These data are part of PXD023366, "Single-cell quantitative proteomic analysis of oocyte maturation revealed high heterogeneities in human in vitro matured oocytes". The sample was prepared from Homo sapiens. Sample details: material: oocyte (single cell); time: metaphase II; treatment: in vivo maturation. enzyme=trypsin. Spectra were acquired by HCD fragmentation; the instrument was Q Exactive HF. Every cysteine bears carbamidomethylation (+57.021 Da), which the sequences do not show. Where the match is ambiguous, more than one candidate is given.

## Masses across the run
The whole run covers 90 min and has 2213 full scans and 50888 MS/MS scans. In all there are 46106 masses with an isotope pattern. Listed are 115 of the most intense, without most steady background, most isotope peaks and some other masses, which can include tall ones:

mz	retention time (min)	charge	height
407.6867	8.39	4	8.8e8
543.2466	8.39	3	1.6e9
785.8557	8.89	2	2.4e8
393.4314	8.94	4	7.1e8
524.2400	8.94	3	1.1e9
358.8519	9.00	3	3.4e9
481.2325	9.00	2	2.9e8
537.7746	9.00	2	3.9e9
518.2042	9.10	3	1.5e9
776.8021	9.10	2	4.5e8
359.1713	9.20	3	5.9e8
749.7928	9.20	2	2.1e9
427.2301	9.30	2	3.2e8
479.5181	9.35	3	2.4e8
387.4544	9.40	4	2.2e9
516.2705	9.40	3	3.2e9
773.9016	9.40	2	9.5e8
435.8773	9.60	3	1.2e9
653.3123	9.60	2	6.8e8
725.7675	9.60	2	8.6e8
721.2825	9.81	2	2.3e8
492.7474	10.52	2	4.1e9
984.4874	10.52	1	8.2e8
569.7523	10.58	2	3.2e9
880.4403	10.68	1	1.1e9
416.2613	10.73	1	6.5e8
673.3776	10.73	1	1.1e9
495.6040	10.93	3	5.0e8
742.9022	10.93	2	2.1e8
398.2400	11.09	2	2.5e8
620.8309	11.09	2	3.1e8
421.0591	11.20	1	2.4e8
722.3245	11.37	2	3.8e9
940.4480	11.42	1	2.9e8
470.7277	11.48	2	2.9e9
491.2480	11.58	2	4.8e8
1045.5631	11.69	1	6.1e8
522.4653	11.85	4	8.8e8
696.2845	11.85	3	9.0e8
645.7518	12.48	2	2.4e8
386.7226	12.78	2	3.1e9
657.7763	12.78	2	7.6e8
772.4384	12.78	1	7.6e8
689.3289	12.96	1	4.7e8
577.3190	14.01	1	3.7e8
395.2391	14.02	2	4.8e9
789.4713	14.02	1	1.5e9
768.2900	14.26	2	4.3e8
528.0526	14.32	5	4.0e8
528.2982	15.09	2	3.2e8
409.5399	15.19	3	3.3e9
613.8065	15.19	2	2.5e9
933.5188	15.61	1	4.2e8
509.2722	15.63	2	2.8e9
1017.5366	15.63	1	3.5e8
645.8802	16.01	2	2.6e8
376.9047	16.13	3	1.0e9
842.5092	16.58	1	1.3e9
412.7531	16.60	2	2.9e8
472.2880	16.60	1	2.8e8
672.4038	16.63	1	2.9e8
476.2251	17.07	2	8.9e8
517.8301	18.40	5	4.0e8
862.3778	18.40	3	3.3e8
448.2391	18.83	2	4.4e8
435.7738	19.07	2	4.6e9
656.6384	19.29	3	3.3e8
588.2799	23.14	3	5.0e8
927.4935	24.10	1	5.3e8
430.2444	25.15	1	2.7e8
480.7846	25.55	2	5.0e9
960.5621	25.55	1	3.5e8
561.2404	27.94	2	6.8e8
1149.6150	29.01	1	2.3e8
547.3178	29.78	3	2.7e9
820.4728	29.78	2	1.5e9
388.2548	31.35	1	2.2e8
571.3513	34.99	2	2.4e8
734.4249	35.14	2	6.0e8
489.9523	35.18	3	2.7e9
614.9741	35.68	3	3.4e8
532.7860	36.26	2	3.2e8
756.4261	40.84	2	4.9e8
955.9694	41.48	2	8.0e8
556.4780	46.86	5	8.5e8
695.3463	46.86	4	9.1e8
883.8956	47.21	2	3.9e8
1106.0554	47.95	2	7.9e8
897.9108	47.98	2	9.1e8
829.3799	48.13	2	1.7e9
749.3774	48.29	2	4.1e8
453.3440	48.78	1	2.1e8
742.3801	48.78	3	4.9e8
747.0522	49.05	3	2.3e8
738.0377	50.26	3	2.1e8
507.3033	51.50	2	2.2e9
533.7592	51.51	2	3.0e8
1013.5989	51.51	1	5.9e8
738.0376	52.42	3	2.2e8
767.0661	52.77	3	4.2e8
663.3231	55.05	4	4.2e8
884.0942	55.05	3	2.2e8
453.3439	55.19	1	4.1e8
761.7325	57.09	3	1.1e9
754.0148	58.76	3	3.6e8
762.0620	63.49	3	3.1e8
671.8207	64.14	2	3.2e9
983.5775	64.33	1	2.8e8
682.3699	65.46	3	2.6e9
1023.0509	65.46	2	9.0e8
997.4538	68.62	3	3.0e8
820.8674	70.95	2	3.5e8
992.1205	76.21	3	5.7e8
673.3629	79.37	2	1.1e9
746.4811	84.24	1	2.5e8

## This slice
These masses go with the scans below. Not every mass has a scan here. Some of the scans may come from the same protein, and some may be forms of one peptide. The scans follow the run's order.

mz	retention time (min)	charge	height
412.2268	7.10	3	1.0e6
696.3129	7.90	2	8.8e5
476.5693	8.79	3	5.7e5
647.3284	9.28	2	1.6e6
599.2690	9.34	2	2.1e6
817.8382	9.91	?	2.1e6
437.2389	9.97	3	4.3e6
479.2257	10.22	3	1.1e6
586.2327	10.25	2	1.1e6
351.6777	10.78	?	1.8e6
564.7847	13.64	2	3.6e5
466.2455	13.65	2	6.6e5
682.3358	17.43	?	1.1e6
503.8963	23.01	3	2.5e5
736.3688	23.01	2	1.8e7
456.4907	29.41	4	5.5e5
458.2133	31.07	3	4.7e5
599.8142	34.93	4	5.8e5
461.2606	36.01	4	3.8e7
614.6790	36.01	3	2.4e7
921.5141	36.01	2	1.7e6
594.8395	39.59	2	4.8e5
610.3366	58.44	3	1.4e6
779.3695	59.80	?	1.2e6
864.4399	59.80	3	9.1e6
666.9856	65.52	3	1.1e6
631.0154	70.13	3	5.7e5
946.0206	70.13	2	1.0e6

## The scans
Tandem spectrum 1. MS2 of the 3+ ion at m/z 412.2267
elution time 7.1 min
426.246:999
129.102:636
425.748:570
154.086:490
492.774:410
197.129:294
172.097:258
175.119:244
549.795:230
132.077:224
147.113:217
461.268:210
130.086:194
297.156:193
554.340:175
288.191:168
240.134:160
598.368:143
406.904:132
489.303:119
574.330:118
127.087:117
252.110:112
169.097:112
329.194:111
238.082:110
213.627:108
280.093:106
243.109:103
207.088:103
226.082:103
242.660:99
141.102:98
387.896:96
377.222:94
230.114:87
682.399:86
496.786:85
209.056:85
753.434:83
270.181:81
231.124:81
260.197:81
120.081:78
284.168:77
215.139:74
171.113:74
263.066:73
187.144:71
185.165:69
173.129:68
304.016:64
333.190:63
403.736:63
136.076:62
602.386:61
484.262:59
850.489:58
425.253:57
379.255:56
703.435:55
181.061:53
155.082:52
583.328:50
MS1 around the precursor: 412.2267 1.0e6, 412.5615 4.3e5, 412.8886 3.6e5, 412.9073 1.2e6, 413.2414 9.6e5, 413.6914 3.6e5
Best candidate: NQAAPAQKPPGR - 99%
Explained peaks:
- y1, 175.119
- y4++, 213.627
- b2-NH3, 226.082
- internal-AAP, 240.134
- b2, 243.109
- internal-PAQ, 297.156
- y3, 329.194
- y6-NH3++, 333.190
- y7++, 377.222
- internal-PAQK, 425.253
- y8++, 425.748
- y4, 426.246
- y9++, 461.268
- y10++, 496.786
- y5, 554.340
- y6, 682.399
- y7, 753.434
- y8, 850.489

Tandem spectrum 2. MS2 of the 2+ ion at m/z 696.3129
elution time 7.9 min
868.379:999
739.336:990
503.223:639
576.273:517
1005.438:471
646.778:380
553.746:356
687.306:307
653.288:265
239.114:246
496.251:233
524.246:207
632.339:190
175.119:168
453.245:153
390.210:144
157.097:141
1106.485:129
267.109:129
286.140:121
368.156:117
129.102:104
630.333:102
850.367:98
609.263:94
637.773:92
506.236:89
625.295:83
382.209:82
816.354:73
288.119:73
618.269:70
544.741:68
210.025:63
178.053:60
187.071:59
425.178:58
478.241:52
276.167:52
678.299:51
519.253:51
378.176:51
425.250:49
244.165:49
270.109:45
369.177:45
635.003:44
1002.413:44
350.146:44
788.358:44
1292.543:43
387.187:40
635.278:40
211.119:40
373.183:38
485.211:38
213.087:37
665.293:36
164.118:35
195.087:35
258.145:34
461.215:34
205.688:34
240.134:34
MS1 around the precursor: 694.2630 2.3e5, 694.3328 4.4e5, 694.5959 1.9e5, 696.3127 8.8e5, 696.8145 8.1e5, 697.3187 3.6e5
Best candidate: VGETHEYGENTR - 99%
Explained peaks:
- a2, 129.102
- b2, 157.097
- y1, 175.119
- internal-GE, 187.071
- internal-TH-CO, 211.119
- internal-TH, 239.114
- a3, 258.145
- internal-HE, 267.109
- internal-GET-H2O, 270.109
- y2, 276.167
- b3, 286.140
- internal-GET, 288.119
- internal-ETH-H2O, 350.146
- internal-ETH, 368.156
- b4-H2O, 369.177
- y3-NH3, 373.183
- b4, 387.187
- y3, 390.210
- internal-GETH, 425.178
- a5, 496.251
- y8++, 503.223
- b5-H2O, 506.236
- y4, 519.253
- b5, 524.246
- y9-H2O++, 544.741
- y9++, 553.746
- y5, 576.273
- b11++, 609.263
- y10++, 618.269
- a6, 625.295
- b6-H2O, 635.278
- y11-H2O++, 637.773
- y11++, 646.778
- b6, 653.288
- prec-H2O++, 687.306
- y6, 739.336
- a7, 788.358
- b7, 816.354
- y7-H2O, 850.367
- y7, 868.379
- b9, 1002.413
- y8, 1005.438
- y9, 1106.485
- y11, 1292.543

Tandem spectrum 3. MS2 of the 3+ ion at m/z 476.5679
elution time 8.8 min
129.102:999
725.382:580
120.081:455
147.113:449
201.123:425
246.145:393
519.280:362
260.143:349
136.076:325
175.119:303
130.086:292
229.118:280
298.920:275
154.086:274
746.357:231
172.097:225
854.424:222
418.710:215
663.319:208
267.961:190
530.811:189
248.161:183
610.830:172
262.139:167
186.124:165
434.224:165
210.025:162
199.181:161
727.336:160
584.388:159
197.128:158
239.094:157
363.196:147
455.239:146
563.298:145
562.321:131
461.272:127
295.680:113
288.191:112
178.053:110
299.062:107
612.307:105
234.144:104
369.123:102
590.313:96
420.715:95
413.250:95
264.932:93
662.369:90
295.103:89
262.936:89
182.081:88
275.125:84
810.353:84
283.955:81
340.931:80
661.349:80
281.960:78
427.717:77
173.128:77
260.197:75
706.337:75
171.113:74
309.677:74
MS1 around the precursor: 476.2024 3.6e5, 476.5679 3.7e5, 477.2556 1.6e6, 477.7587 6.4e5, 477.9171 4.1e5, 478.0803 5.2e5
Best candidate: RQPHVM(+15.99)SQWSR - 80%
Explained peaks:
- y1, 175.119
- b4++, 260.143
- b5++, 309.677
- prec-CH4SO+++, 455.239
- b4, 519.280
- y5, 663.319
- y6-CH4SO, 746.357
- y6, 810.353

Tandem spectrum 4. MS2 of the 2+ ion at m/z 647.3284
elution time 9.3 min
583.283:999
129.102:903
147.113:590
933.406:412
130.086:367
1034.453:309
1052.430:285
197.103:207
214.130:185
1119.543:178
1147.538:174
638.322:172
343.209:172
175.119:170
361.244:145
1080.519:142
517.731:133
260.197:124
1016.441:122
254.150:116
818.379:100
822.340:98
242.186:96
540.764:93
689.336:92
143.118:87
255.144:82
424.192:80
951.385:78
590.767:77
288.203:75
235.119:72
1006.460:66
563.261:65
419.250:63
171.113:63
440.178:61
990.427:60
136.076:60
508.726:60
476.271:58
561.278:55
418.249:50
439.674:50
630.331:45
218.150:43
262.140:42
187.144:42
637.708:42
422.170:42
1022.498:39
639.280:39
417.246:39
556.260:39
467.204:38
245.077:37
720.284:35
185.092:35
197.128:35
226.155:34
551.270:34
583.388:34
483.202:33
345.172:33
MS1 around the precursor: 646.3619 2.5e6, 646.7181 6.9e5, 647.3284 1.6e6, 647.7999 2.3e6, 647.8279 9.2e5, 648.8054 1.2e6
Best candidate: GRPSYQEDTIK - 99%
Explained peaks:
- y1-H2O, 129.102
- y1-NH3, 130.086
- immonium Y, 136.076
- y1, 147.113
- internal-PS, 185.092
- b2-NH3, 197.103
- b2, 214.130
- y2-H2O, 242.186
- internal-ED, 245.077
- y2, 260.197
- b6++, 345.172
- y3, 361.244
- b8++, 467.204
- y4, 476.271
- b9-H2O++, 508.726
- b9++, 517.731
- y9++, 540.764
- b5, 561.278
- prec-H2O++, 638.322
- b6, 689.336
- internal-PSYQED, 720.284
- b7, 818.379
- b8, 933.406
- a9, 1006.460
- b9-H2O, 1016.441
- b9, 1034.453
- y9, 1080.519
- a10, 1119.543
- b10, 1147.538

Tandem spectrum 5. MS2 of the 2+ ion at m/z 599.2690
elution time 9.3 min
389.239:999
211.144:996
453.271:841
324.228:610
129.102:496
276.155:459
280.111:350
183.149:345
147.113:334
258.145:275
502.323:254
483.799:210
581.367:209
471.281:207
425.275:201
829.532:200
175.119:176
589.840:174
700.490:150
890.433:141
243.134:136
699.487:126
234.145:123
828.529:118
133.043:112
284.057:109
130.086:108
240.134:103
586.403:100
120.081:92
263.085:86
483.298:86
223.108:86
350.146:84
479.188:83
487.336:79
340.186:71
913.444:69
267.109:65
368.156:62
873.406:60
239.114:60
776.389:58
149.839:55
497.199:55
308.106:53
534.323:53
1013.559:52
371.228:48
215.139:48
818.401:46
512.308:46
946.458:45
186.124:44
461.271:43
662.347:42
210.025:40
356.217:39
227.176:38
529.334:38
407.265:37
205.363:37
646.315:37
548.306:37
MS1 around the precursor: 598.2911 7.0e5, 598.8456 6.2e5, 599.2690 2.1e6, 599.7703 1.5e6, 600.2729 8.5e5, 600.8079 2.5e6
Best candidate: CFNNNSNLSK - 90%
Explained peaks:
- immonium F, 120.081
- y1-H2O, 129.102
- y1-NH3, 130.086
- a1, 133.043
- y1, 147.113
- y2, 234.145
- a2, 280.111
- b2, 308.106
- y4, 461.271
- y5, 548.306
- y6, 662.347
- y7, 776.389
- y8-NH3, 873.406
- y8, 890.433

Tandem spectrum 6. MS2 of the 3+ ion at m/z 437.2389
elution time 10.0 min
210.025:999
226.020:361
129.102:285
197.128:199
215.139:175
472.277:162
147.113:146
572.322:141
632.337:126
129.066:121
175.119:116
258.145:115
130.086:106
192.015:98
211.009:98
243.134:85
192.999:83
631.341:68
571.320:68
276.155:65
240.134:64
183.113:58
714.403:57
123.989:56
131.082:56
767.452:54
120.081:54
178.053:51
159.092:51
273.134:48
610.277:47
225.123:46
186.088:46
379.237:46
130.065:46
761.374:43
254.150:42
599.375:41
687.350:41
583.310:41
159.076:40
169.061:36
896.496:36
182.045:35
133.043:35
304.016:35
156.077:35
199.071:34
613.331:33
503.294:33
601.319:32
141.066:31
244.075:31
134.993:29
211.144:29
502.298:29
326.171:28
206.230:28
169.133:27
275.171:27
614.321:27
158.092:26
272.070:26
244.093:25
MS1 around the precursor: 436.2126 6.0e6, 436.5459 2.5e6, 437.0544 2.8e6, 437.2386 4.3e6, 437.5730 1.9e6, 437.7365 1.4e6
Best candidate: LNWELNQHKK - 90%
Explained peaks:
- y1-H2O, 129.102
- y1-NH3, 130.086
- y1, 147.113
- immonium W, 159.092
- y6, 767.452
- y7, 896.496

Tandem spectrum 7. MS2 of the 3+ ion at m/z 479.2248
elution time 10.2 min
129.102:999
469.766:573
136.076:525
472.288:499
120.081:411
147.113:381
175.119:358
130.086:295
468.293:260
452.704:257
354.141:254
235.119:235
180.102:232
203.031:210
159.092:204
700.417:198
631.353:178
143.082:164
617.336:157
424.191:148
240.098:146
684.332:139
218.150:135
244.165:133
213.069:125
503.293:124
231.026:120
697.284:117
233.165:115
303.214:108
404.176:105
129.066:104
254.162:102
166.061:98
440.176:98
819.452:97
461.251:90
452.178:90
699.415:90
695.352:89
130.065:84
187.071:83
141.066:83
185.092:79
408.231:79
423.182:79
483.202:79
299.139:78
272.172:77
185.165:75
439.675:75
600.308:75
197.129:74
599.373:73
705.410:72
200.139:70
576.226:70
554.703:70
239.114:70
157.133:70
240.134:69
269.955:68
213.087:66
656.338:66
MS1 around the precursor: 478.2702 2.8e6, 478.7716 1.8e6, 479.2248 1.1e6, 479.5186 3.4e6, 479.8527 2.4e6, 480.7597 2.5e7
Best candidate: LM(+15.99)EENWNAEKR - 90%
Explained peaks:
- immonium W, 159.092
- y1, 175.119
- b2-CH4SO, 197.129
- y2, 303.214
- y4, 503.293
- y5-NH3, 600.308
- y5, 617.336

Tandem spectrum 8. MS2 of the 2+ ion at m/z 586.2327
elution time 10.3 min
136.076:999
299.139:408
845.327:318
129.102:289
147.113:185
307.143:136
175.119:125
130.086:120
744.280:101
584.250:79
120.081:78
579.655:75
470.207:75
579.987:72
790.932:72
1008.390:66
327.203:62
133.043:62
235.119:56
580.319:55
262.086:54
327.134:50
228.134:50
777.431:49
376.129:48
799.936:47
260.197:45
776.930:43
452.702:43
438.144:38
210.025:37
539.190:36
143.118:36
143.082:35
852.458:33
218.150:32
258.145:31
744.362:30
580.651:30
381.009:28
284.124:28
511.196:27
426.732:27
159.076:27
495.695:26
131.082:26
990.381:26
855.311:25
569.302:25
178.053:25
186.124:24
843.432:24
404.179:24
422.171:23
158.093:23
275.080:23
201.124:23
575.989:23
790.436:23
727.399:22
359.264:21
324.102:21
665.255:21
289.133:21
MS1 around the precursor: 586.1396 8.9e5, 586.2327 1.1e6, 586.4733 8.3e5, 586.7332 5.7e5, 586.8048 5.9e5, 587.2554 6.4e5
Best candidate: YYTCNYCK - 99%
Explained peaks:
- y1-H2O, 129.102
- y1-NH3, 130.086
- immonium C(cam), 133.043
- immonium Y, 136.076
- y1, 147.113
- internal-TC, 262.086
- internal-CN, 275.080
- y2-H2O, 289.133
- a2, 299.139
- y2, 307.143
- internal-YC, 324.102
- b2, 327.134
- internal-TCN, 376.129
- internal-CNY, 438.144
- y3, 470.207
- y7-H2O++, 495.695
- internal-YTCN, 539.190
- y4, 584.250
- y5, 744.280
- y6, 845.327
- y7-H2O, 990.381
- y7, 1008.390

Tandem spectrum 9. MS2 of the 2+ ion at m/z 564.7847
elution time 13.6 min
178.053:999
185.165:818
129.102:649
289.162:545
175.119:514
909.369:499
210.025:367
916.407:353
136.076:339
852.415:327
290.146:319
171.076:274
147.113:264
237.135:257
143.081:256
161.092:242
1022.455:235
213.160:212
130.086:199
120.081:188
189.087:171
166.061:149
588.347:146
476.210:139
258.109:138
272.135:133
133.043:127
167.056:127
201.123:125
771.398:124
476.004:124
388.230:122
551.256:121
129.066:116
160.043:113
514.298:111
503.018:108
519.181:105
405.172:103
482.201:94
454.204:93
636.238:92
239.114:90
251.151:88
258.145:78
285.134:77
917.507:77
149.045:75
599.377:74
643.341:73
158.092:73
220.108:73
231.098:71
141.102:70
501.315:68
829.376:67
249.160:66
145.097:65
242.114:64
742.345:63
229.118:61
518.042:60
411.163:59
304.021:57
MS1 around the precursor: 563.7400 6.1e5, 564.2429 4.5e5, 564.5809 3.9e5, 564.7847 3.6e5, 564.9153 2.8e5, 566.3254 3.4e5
Best candidate: VISSGYEM(+15.99)VK - 90%
Explained peaks:
- y1-H2O, 129.102
- y1-NH3, 130.086
- immonium Y, 136.076
- y1, 147.113
- a2, 185.165
- b2, 213.160
- y6, 742.345
- y7, 829.376
- y8-CH4SO, 852.415
- y8, 916.407

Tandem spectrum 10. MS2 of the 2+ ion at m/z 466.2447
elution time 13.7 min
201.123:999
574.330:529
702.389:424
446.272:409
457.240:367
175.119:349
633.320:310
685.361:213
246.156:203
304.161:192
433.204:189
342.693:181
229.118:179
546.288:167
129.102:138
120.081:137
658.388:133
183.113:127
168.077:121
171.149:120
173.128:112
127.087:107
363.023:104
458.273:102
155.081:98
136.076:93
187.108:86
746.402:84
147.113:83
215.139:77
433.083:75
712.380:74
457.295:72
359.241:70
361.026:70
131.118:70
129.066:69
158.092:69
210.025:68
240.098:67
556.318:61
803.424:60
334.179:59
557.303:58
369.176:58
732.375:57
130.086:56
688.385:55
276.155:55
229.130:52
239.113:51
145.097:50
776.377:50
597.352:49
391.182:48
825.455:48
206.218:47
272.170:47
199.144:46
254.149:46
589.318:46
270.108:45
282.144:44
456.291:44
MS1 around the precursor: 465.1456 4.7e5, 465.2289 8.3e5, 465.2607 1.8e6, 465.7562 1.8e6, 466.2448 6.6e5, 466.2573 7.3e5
Best candidate: QGLSLEER - 99%
Explained peaks:
- a2, 158.092
- b2-H2O, 168.077
- y1, 175.119
- b3-NH3, 282.144
- y2, 304.161
- b4-NH3, 369.176
- y3, 433.204
- prec-H2O++, 457.240
- y4, 546.288
- y5, 633.320
- y6, 746.402
- y7, 803.424

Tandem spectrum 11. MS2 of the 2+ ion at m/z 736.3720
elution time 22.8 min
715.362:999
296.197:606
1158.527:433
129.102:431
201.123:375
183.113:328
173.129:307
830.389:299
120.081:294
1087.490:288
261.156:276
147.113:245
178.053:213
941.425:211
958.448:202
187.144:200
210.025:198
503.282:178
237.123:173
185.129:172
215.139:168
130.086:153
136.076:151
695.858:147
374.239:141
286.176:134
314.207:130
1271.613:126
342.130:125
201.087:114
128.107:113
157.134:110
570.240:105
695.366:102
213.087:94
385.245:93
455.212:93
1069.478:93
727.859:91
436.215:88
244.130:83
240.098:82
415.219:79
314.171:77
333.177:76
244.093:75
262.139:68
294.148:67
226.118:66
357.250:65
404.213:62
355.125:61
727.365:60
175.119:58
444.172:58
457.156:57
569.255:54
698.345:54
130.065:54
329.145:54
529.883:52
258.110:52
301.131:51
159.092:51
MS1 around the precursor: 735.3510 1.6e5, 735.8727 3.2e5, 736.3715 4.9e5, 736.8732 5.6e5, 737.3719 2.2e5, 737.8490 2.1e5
Best candidate: VTLAEQDPDELNK - 99%
Explained peaks:
- y1-H2O, 129.102
- y1-NH3, 130.086
- y1, 147.113
- internal-LA-CO, 157.134
- a2, 173.129
- b2-H2O, 183.113
- internal-LA, 185.129
- internal-TL-CO, 187.144
- internal-AE, 201.087
- b2, 201.123
- internal-DP, 213.087
- internal-TL, 215.139
- internal-EQ-H2O, 240.098
- internal-QD, 244.093
- y2-NH3, 244.130
- internal-EQ, 258.110
- y2, 261.156
- internal-TLA, 286.176
- b3-H2O, 296.197
- internal-LAE, 314.171
- b3, 314.207
- internal-AEQ, 329.145
- internal-PDE, 342.130
- a4, 357.250
- y3, 374.239
- b4, 385.245
- internal-TLAE, 415.219
- internal-AEQD, 444.172
- internal-PDEL, 455.212
- internal-DPDE, 457.156
- y4, 503.282
- internal-PDELN, 569.255
- y6, 715.362
- prec-H2O++, 727.365
- prec-NH3++, 727.859
- y7, 830.389
- y8-NH3, 941.425
- y8, 958.448
- y9-H2O, 1069.478
- y9, 1087.490
- y10, 1158.527
- y11, 1271.613

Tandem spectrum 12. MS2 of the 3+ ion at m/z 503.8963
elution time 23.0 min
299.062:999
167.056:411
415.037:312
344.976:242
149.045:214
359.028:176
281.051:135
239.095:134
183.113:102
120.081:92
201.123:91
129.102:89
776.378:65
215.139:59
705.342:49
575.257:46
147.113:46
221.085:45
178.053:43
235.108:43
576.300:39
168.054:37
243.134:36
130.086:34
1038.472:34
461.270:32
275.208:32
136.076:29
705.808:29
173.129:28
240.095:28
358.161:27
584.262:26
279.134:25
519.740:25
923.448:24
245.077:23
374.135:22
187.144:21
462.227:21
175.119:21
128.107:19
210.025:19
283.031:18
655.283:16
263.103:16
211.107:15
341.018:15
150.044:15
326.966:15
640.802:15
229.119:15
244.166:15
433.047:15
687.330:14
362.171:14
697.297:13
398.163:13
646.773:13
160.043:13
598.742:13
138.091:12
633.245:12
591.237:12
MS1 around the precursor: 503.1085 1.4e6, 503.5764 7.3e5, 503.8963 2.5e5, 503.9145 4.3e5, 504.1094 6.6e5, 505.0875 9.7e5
Best candidate: VTLAEQDPDELNK and a calcium ion in place of two protons (+37.947 Da), position not fixed by the fragments - 40%
Explained peaks:
- y1-H2O, 129.102
- y1-NH3, 130.086
- y1, 147.113
- a2, 173.129
- b2-H2O, 183.113
- b2, 201.123
- y10++, 598.742
- y11-NH3++, 646.773
- y11++, 655.283
- y12-NH3++, 697.297
- y12++, 705.808

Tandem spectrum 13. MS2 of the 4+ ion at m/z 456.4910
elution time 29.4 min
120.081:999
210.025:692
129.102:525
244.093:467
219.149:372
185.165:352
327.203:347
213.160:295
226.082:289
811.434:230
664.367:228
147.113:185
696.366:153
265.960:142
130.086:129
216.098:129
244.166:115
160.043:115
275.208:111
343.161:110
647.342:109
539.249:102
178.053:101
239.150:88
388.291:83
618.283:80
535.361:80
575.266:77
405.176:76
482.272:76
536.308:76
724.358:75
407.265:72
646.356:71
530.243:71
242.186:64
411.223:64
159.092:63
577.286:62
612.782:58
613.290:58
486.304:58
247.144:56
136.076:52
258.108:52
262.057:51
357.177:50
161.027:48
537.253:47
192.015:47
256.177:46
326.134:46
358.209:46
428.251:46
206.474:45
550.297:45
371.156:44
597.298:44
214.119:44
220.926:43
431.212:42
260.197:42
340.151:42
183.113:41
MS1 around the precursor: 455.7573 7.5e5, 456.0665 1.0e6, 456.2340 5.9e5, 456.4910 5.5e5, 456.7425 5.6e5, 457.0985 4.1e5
Best candidate: RFSWFHSEFLKNPK - 99%
Explained peaks:
- immonium F, 120.081
- y1-H2O, 129.102
- y1-NH3, 130.086
- y1, 147.113
- immonium W, 159.092
- y2, 244.166
- y3, 358.209
- b6++, 431.212
- y4, 486.304
- b8-H2O++, 530.243
- b8++, 539.249
- y9++, 550.297
- b4, 577.286
- b9++, 612.782
- a5, 696.366
- b5, 724.358

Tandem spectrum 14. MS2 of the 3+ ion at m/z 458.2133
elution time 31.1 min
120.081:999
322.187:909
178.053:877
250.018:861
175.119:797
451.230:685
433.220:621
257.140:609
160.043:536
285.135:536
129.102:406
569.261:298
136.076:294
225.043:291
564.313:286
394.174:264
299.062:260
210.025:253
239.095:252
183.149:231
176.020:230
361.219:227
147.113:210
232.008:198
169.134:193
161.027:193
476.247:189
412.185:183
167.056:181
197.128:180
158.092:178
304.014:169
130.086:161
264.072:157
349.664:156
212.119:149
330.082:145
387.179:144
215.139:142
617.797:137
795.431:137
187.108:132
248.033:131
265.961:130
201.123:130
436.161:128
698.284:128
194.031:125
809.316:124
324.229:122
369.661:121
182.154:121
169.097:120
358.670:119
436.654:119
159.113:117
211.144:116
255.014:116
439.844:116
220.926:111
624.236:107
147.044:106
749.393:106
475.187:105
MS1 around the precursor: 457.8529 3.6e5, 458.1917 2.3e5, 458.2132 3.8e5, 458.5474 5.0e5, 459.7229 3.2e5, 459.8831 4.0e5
Best candidate: HFSVEGQLEFR with an aluminium ion in place of three protons (+23.958 Da); the site is not settled - 90%
Explained peaks:
- immonium F, 120.081
- y1-NH3, 158.092
- y1, 175.119
- a2, 257.140
- b2, 285.135
- y2, 322.187
- y3-H2O, 433.220
- y3, 451.230
- y4, 564.313
- b5, 624.236
- y6, 749.393
- b7, 809.316

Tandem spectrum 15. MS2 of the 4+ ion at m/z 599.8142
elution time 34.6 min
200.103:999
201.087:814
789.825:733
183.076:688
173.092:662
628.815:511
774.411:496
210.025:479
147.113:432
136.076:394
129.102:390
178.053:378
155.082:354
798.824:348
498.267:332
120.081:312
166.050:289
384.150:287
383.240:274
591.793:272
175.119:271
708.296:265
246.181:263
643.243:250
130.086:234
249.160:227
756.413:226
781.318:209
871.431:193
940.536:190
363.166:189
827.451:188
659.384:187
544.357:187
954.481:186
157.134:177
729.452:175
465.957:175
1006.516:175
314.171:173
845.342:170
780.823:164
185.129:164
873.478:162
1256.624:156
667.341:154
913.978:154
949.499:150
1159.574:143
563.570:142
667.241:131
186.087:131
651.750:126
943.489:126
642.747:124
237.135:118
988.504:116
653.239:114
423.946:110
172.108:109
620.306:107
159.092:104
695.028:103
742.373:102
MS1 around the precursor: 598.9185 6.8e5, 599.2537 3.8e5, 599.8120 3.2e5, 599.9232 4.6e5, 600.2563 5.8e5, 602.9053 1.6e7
Best candidate: AELANAGRPLFPGNDVDDQLKR - 99%
Explained peaks:
- immonium F, 120.081
- a2, 173.092
- y1, 175.119
- b2-H2O, 183.076
- b2, 201.087
- b3, 314.171
- internal-PGND, 384.150
- y4, 544.357
- y11-NH3++, 620.306
- y11++, 628.815
- y5, 659.384
- y19+++, 695.028
- y6, 774.411
- y7, 873.478
- y16++, 913.978
- y17++, 949.499
- y8, 988.504
- y18++, 1006.516
- y10, 1159.574
- y11, 1256.624

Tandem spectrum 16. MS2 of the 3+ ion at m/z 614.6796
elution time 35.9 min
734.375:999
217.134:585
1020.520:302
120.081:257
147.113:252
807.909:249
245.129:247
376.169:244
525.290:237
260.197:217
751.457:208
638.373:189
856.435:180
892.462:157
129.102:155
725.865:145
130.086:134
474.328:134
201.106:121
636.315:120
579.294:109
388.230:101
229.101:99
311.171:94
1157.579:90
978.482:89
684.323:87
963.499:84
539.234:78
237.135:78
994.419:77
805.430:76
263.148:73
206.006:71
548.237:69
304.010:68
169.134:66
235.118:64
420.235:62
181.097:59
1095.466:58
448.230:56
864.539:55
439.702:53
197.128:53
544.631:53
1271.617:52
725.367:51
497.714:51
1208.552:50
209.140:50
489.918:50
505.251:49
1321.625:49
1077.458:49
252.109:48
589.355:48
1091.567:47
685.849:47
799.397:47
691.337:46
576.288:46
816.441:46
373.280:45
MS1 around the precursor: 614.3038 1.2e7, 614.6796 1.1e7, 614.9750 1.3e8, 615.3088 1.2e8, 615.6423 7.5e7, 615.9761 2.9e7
Best candidate: IPHVQGMSQILIHVNR - 90%
Explained peaks:
- y4++, 263.148
- y3, 388.230
- y4, 525.290
- y14+++, 544.631
- y5, 638.373
- y6, 751.457
- y14++, 816.441
- y7, 864.539
- b9, 978.482
- b10, 1091.567
Probably mixed in: MPFPVNHGASSEDTLLK [z=3] - y1 147.113, b2 229.101, y2 260.197, y3 373.280, b3 376.169, y4 474.328, y5 589.355, y7 805.430, y8 892.462, y9 963.499, y10 1020.520, y11 1157.579, y12 1271.617

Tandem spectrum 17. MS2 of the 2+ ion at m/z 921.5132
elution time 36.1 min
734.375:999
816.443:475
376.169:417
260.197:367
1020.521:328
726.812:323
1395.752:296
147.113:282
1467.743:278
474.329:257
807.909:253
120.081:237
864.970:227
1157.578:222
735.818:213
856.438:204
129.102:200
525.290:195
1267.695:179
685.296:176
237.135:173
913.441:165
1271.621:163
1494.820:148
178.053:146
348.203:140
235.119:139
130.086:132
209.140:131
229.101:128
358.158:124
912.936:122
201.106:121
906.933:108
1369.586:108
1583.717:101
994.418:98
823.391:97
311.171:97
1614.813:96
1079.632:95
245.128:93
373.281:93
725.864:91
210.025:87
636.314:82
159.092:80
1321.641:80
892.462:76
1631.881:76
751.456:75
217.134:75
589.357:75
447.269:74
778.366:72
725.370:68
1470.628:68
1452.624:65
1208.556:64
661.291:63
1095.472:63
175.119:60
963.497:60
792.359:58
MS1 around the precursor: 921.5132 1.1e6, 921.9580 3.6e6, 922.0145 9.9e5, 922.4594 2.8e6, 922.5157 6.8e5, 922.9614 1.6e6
Same neutral mass as scan 16, in a different charge state and at about the same time. The peaks in common include that scan's y4, y6 and y14++.
Best candidate: IPHVQGMSQILIHVNR - 99%
Explained peaks:
- y1, 175.119
- b3, 348.203
- b4, 447.269
- y4, 525.290
- y6, 751.456
- y14++, 816.443
- y15++, 864.970
- y9, 1079.632
- y11, 1267.695
- y12, 1395.752
- y13, 1494.820
- y14, 1631.881
Probably mixed in: MPFPVNHGASSEDTLLK [z=2] - y1 147.113, b2 229.101, y2 260.197, y3 373.281, b3 376.169, y4 474.329, y5 589.357, b7 823.391, y8 892.462, y9 963.497, y10 1020.521, y11 1157.578, y12 1271.621, b13 1369.586, y14 1467.743, b14 1470.628, b15 1583.717, y15 1614.813

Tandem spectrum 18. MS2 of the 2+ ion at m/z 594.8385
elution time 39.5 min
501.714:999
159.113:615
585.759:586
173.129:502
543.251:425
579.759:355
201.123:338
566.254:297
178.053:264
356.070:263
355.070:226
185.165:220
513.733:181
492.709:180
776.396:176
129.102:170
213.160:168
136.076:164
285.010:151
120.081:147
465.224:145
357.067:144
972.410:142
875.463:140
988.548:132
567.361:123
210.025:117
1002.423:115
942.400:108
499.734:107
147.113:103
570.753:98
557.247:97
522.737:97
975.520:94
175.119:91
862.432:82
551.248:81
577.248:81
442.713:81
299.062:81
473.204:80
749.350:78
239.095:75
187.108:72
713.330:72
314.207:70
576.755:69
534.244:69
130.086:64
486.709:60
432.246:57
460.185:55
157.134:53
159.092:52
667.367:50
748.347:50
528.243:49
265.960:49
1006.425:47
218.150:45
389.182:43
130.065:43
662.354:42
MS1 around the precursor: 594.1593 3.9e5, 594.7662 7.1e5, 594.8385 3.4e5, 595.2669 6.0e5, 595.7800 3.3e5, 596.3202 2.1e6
Best candidate: TVIVNMVDVAK - 99%
Explained peaks:
- y1-H2O, 129.102
- y1-NH3, 130.086
- y1, 147.113
- a2, 173.129
- b2, 201.123
- y2, 218.150
- b3, 314.207
- y4, 432.246
- y6, 662.354
- y7, 776.396
- y8, 875.463
- y9, 988.548

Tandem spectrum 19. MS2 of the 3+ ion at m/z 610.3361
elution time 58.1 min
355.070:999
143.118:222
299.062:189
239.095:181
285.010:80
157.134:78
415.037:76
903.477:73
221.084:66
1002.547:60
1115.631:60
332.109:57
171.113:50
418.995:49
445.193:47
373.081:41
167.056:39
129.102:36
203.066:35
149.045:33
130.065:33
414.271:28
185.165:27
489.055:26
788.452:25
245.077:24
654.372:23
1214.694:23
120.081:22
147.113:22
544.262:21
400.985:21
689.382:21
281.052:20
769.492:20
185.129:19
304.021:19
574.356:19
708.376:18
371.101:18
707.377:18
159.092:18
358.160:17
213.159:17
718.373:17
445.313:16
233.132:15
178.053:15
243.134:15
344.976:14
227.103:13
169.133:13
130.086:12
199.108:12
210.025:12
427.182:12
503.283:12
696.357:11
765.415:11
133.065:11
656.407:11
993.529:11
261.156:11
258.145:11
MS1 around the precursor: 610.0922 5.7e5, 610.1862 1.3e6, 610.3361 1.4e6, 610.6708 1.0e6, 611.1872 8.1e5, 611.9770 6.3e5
Best candidate: GLSDELVLVDVDEGKLK - 99%
Explained peaks:
- y1-H2O, 129.102
- y1-NH3, 130.086
- a2, 143.118
- y1, 147.113
- b2, 171.113
- b3, 258.145
- y4, 445.313
- y5, 574.356
- y6, 689.382
- b7-H2O, 696.357
- y7, 788.452
- y8, 903.477
- y9, 1002.547
- y10, 1115.631
- y11, 1214.694

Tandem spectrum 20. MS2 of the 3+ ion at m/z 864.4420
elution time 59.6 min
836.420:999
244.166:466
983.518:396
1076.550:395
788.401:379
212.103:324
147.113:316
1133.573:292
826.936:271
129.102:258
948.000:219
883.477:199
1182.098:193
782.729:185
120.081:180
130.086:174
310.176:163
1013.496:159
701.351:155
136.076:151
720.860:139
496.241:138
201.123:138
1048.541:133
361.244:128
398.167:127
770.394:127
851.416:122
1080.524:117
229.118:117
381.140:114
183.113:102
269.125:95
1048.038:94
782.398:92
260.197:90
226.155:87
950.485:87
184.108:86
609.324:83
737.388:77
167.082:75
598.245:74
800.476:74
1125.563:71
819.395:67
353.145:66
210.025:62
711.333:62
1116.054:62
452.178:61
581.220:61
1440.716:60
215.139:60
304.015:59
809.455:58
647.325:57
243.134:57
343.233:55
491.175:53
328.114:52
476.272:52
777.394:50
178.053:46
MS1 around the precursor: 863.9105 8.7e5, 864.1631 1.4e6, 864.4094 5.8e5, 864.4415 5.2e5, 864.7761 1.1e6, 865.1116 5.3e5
Against scan 4, this peptide measures about 1297.66 Da heavier. Shared peaks include scan 4's y1, y2, y3, y4 and y9.
Best candidate: LDPNGEAEILVFGRPSYQEDTIK - 99%
Explained peaks:
- immonium F, 120.081
- y1-H2O, 129.102
- y1-NH3, 130.086
- immonium Y, 136.076
- y1, 147.113
- internal-PN-CO, 184.108
- a2, 201.123
- internal-PN, 212.103
- internal-TI, 215.139
- b2, 229.118
- internal-EI, 243.134
- y2, 260.197
- internal-PNG, 269.125
- y3-H2O, 343.233
- y3, 361.244
- internal-PNGE, 398.167
- y4, 476.272
- internal-PNGEAE, 598.245
- y11++, 647.325
- y12++, 720.860
- y13++, 770.394
- y21+++, 788.401
- y14++, 826.936
- y15++, 883.477
- y16++, 948.000
- y17++, 983.518
- y18++, 1048.038
- y18++ isotope, 1048.541
- y19++, 1076.550
- y9, 1080.524
- y20++, 1133.573
- y21++, 1182.098
- y12, 1440.716

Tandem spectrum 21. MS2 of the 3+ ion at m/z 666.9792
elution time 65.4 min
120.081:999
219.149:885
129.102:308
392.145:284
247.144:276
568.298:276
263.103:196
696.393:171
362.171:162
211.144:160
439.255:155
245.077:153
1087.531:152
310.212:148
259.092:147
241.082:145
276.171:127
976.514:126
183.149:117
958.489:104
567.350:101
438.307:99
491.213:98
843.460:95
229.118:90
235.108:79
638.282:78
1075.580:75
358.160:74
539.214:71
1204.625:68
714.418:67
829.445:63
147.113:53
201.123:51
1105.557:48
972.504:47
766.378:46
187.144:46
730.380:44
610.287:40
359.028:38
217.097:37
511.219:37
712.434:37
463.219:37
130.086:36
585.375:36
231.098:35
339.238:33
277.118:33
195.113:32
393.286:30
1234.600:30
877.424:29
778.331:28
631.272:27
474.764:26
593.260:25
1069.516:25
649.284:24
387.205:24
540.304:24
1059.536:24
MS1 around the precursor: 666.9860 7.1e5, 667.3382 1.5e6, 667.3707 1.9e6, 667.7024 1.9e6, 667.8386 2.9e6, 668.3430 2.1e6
Best candidate: unassigned

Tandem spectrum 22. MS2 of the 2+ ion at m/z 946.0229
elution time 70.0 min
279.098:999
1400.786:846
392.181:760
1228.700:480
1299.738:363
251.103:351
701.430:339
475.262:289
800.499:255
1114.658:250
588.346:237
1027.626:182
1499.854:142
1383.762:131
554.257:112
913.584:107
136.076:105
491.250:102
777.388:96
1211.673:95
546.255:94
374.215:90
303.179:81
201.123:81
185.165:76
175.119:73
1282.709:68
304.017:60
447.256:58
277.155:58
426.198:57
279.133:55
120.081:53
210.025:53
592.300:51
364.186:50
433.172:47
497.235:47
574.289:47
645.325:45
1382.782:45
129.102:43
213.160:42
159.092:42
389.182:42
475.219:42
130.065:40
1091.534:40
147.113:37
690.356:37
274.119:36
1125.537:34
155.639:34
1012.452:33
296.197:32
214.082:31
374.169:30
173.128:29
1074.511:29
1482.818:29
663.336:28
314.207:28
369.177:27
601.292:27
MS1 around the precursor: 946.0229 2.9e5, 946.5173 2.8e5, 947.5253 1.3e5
Best candidate: DYLVTANSNLVIITAGAR - 99%
Explained peaks:
- immonium Y, 136.076
- internal-VT-CO, 173.128
- y1, 175.119
- internal-LV-CO, 185.165
- internal-VT, 201.123
- internal-LV, 213.160
- a2, 251.103
- internal-YL, 277.155
- b2, 279.098
- internal-LVT-H2O, 296.197
- y3, 303.179
- internal-LVT, 314.207
- a3, 364.186
- b3-H2O, 374.169
- y4, 374.215
- b3, 392.181
- y5, 475.262
- b4, 491.250
- b5-H2O, 574.289
- y6, 588.346
- b5, 592.300
- b6-H2O, 645.325
- b6, 663.336
- y7, 701.430
- y8, 800.499
- y9, 913.584
- y10, 1027.626
- b10-NH3, 1074.511
- b10, 1091.534
- y11, 1114.658
- y12-NH3, 1211.673
- y12, 1228.700
- y13-NH3, 1282.709
- y13, 1299.738
- y14-H2O, 1382.782
- y14-NH3, 1383.762
- y14, 1400.786
- y15-NH3, 1482.818
- y15, 1499.854

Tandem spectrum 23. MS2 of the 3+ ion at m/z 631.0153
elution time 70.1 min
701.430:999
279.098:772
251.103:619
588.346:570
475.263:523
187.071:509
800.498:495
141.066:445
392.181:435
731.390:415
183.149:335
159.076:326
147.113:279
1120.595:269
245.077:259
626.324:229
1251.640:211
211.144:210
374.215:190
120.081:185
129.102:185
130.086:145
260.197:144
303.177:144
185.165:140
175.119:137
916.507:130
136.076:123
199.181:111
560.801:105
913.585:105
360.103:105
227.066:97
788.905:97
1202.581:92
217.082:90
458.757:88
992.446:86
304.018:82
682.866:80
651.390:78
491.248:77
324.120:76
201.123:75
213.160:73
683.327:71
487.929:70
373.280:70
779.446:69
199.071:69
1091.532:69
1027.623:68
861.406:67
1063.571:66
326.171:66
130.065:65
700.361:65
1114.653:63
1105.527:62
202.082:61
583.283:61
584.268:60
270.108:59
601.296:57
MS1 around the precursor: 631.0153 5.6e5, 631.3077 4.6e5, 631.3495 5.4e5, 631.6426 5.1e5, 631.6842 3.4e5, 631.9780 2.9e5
The same neutral mass as scan 22, at another charge and at about the same time. The peaks in common include scan 22's y4, y5, y6, y7, y8, y9, y10 and y11.
Best candidate: DYLVTANSNLVIITAGAR - 99%
Explained peaks:
- immonium Y, 136.076
- y1, 175.119
- internal-LV-CO, 185.165
- internal-VT, 201.123
- internal-NS, 202.082
- internal-LV, 213.160
- a2, 251.103
- b2, 279.098
- y3, 303.177
- y4, 374.215
- b3, 392.181
- y5, 475.263
- b4, 491.248
- y6, 588.346
- y7, 701.430
- y8, 800.498
- y9, 913.585
- y10, 1027.623
- b10, 1091.532
- y11, 1114.653
Probably mixed in: ADEDPIMGFHQMFLLK [z=3] - y1 147.113, b2 187.071, y2 260.197, y3 373.280, y5 651.390, y6 779.446, y7 916.507, y8 1063.571, y9 1120.595, y10 1251.640

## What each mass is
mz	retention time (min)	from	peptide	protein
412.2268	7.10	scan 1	NQAAPAQKPPGR	EZHIP
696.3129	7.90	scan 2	VGETHEYGENTR	ZNF840P
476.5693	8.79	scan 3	RQPHVM(+15.99)SQWSR (uncertain)	ZP3, if the peptide is right
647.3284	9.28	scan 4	GRPSYQEDTIK	KHDC3L
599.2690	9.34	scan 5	CFNNNSNLSK	ZNF840P
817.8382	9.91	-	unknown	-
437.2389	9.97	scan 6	LNWELNQHKK	ZNF840P
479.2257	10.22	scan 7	LM(+15.99)EENWNAEKR	ZP3
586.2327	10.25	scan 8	YYTCNYCK	ZNF840P
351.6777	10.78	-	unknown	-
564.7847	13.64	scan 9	VISSGYEM(+15.99)VK	LDHAL6A
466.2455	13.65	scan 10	QGLSLEER	ACCSL
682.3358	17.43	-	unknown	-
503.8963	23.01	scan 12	VTLAEQDPDELNK + a calcium ion in place of two protons (+37.947 Da) (site open) (only a guess)	ZP3 (or a close relative), if the peptide is right
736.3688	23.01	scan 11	VTLAEQDPDELNK	ZP3 (or a close relative)
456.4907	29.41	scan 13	RFSWFHSEFLKNPK	KHDC3L
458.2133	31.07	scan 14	HFSVEGQLEFR and an aluminium ion in place of three protons (+23.958 Da), position not fixed by the fragments	HSP90AA1 (or a close relative)
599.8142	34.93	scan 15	AELANAGRPLFPGNDVDDQLKR	CDK5
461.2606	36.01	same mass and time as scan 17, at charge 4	IPHVQGMSQILIHVNR	KHDC3L
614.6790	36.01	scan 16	IPHVQGMSQILIHVNR	KHDC3L
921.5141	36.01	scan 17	IPHVQGMSQILIHVNR	KHDC3L
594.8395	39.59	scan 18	TVIVNMVDVAK	EIF5
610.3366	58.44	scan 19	GLSDELVLVDVDEGKLK	LDHAL6A
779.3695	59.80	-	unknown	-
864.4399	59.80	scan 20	LDPNGEAEILVFGRPSYQEDTIK	KHDC3L
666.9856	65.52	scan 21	unknown	-
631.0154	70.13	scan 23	DYLVTANSNLVIITAGAR	LDHAL6A
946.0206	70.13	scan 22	DYLVTANSNLVIITAGAR	LDHAL6A

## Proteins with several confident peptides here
- Scans 2, 5, 6 and 8: 4 peptides of Zinc finger protein 840 (ZNF840P, A6NDX5). These scans cover residues 175-186, 304-311, 456-465 and 669-678 of its 716 residues.
- Scans 4, 13, 16, 17 and 20: 4 peptides of KH domain-containing protein 3 (KHDC3L, Q587J8). These scans cover residues 30-43 and 63-101 of its 217 residues.
- Scans 7 and 11: 2 peptides of Zona pellucida sperm-binding protein 3 (ZP3, P21754). These scans cover residues 176-186 and 286-298 of its 424 residues. 1 of the peptides could also come from a close relative. Scans 3 and 12 may belong here too.
- Scans 9, 19, 22 and 23: 3 peptides of L-lactate dehydrogenase A-like 6A (LDHAL6A, Q6ZMR3). These scans cover residues 43-59, 82-99 and 234-243 of its 332 residues.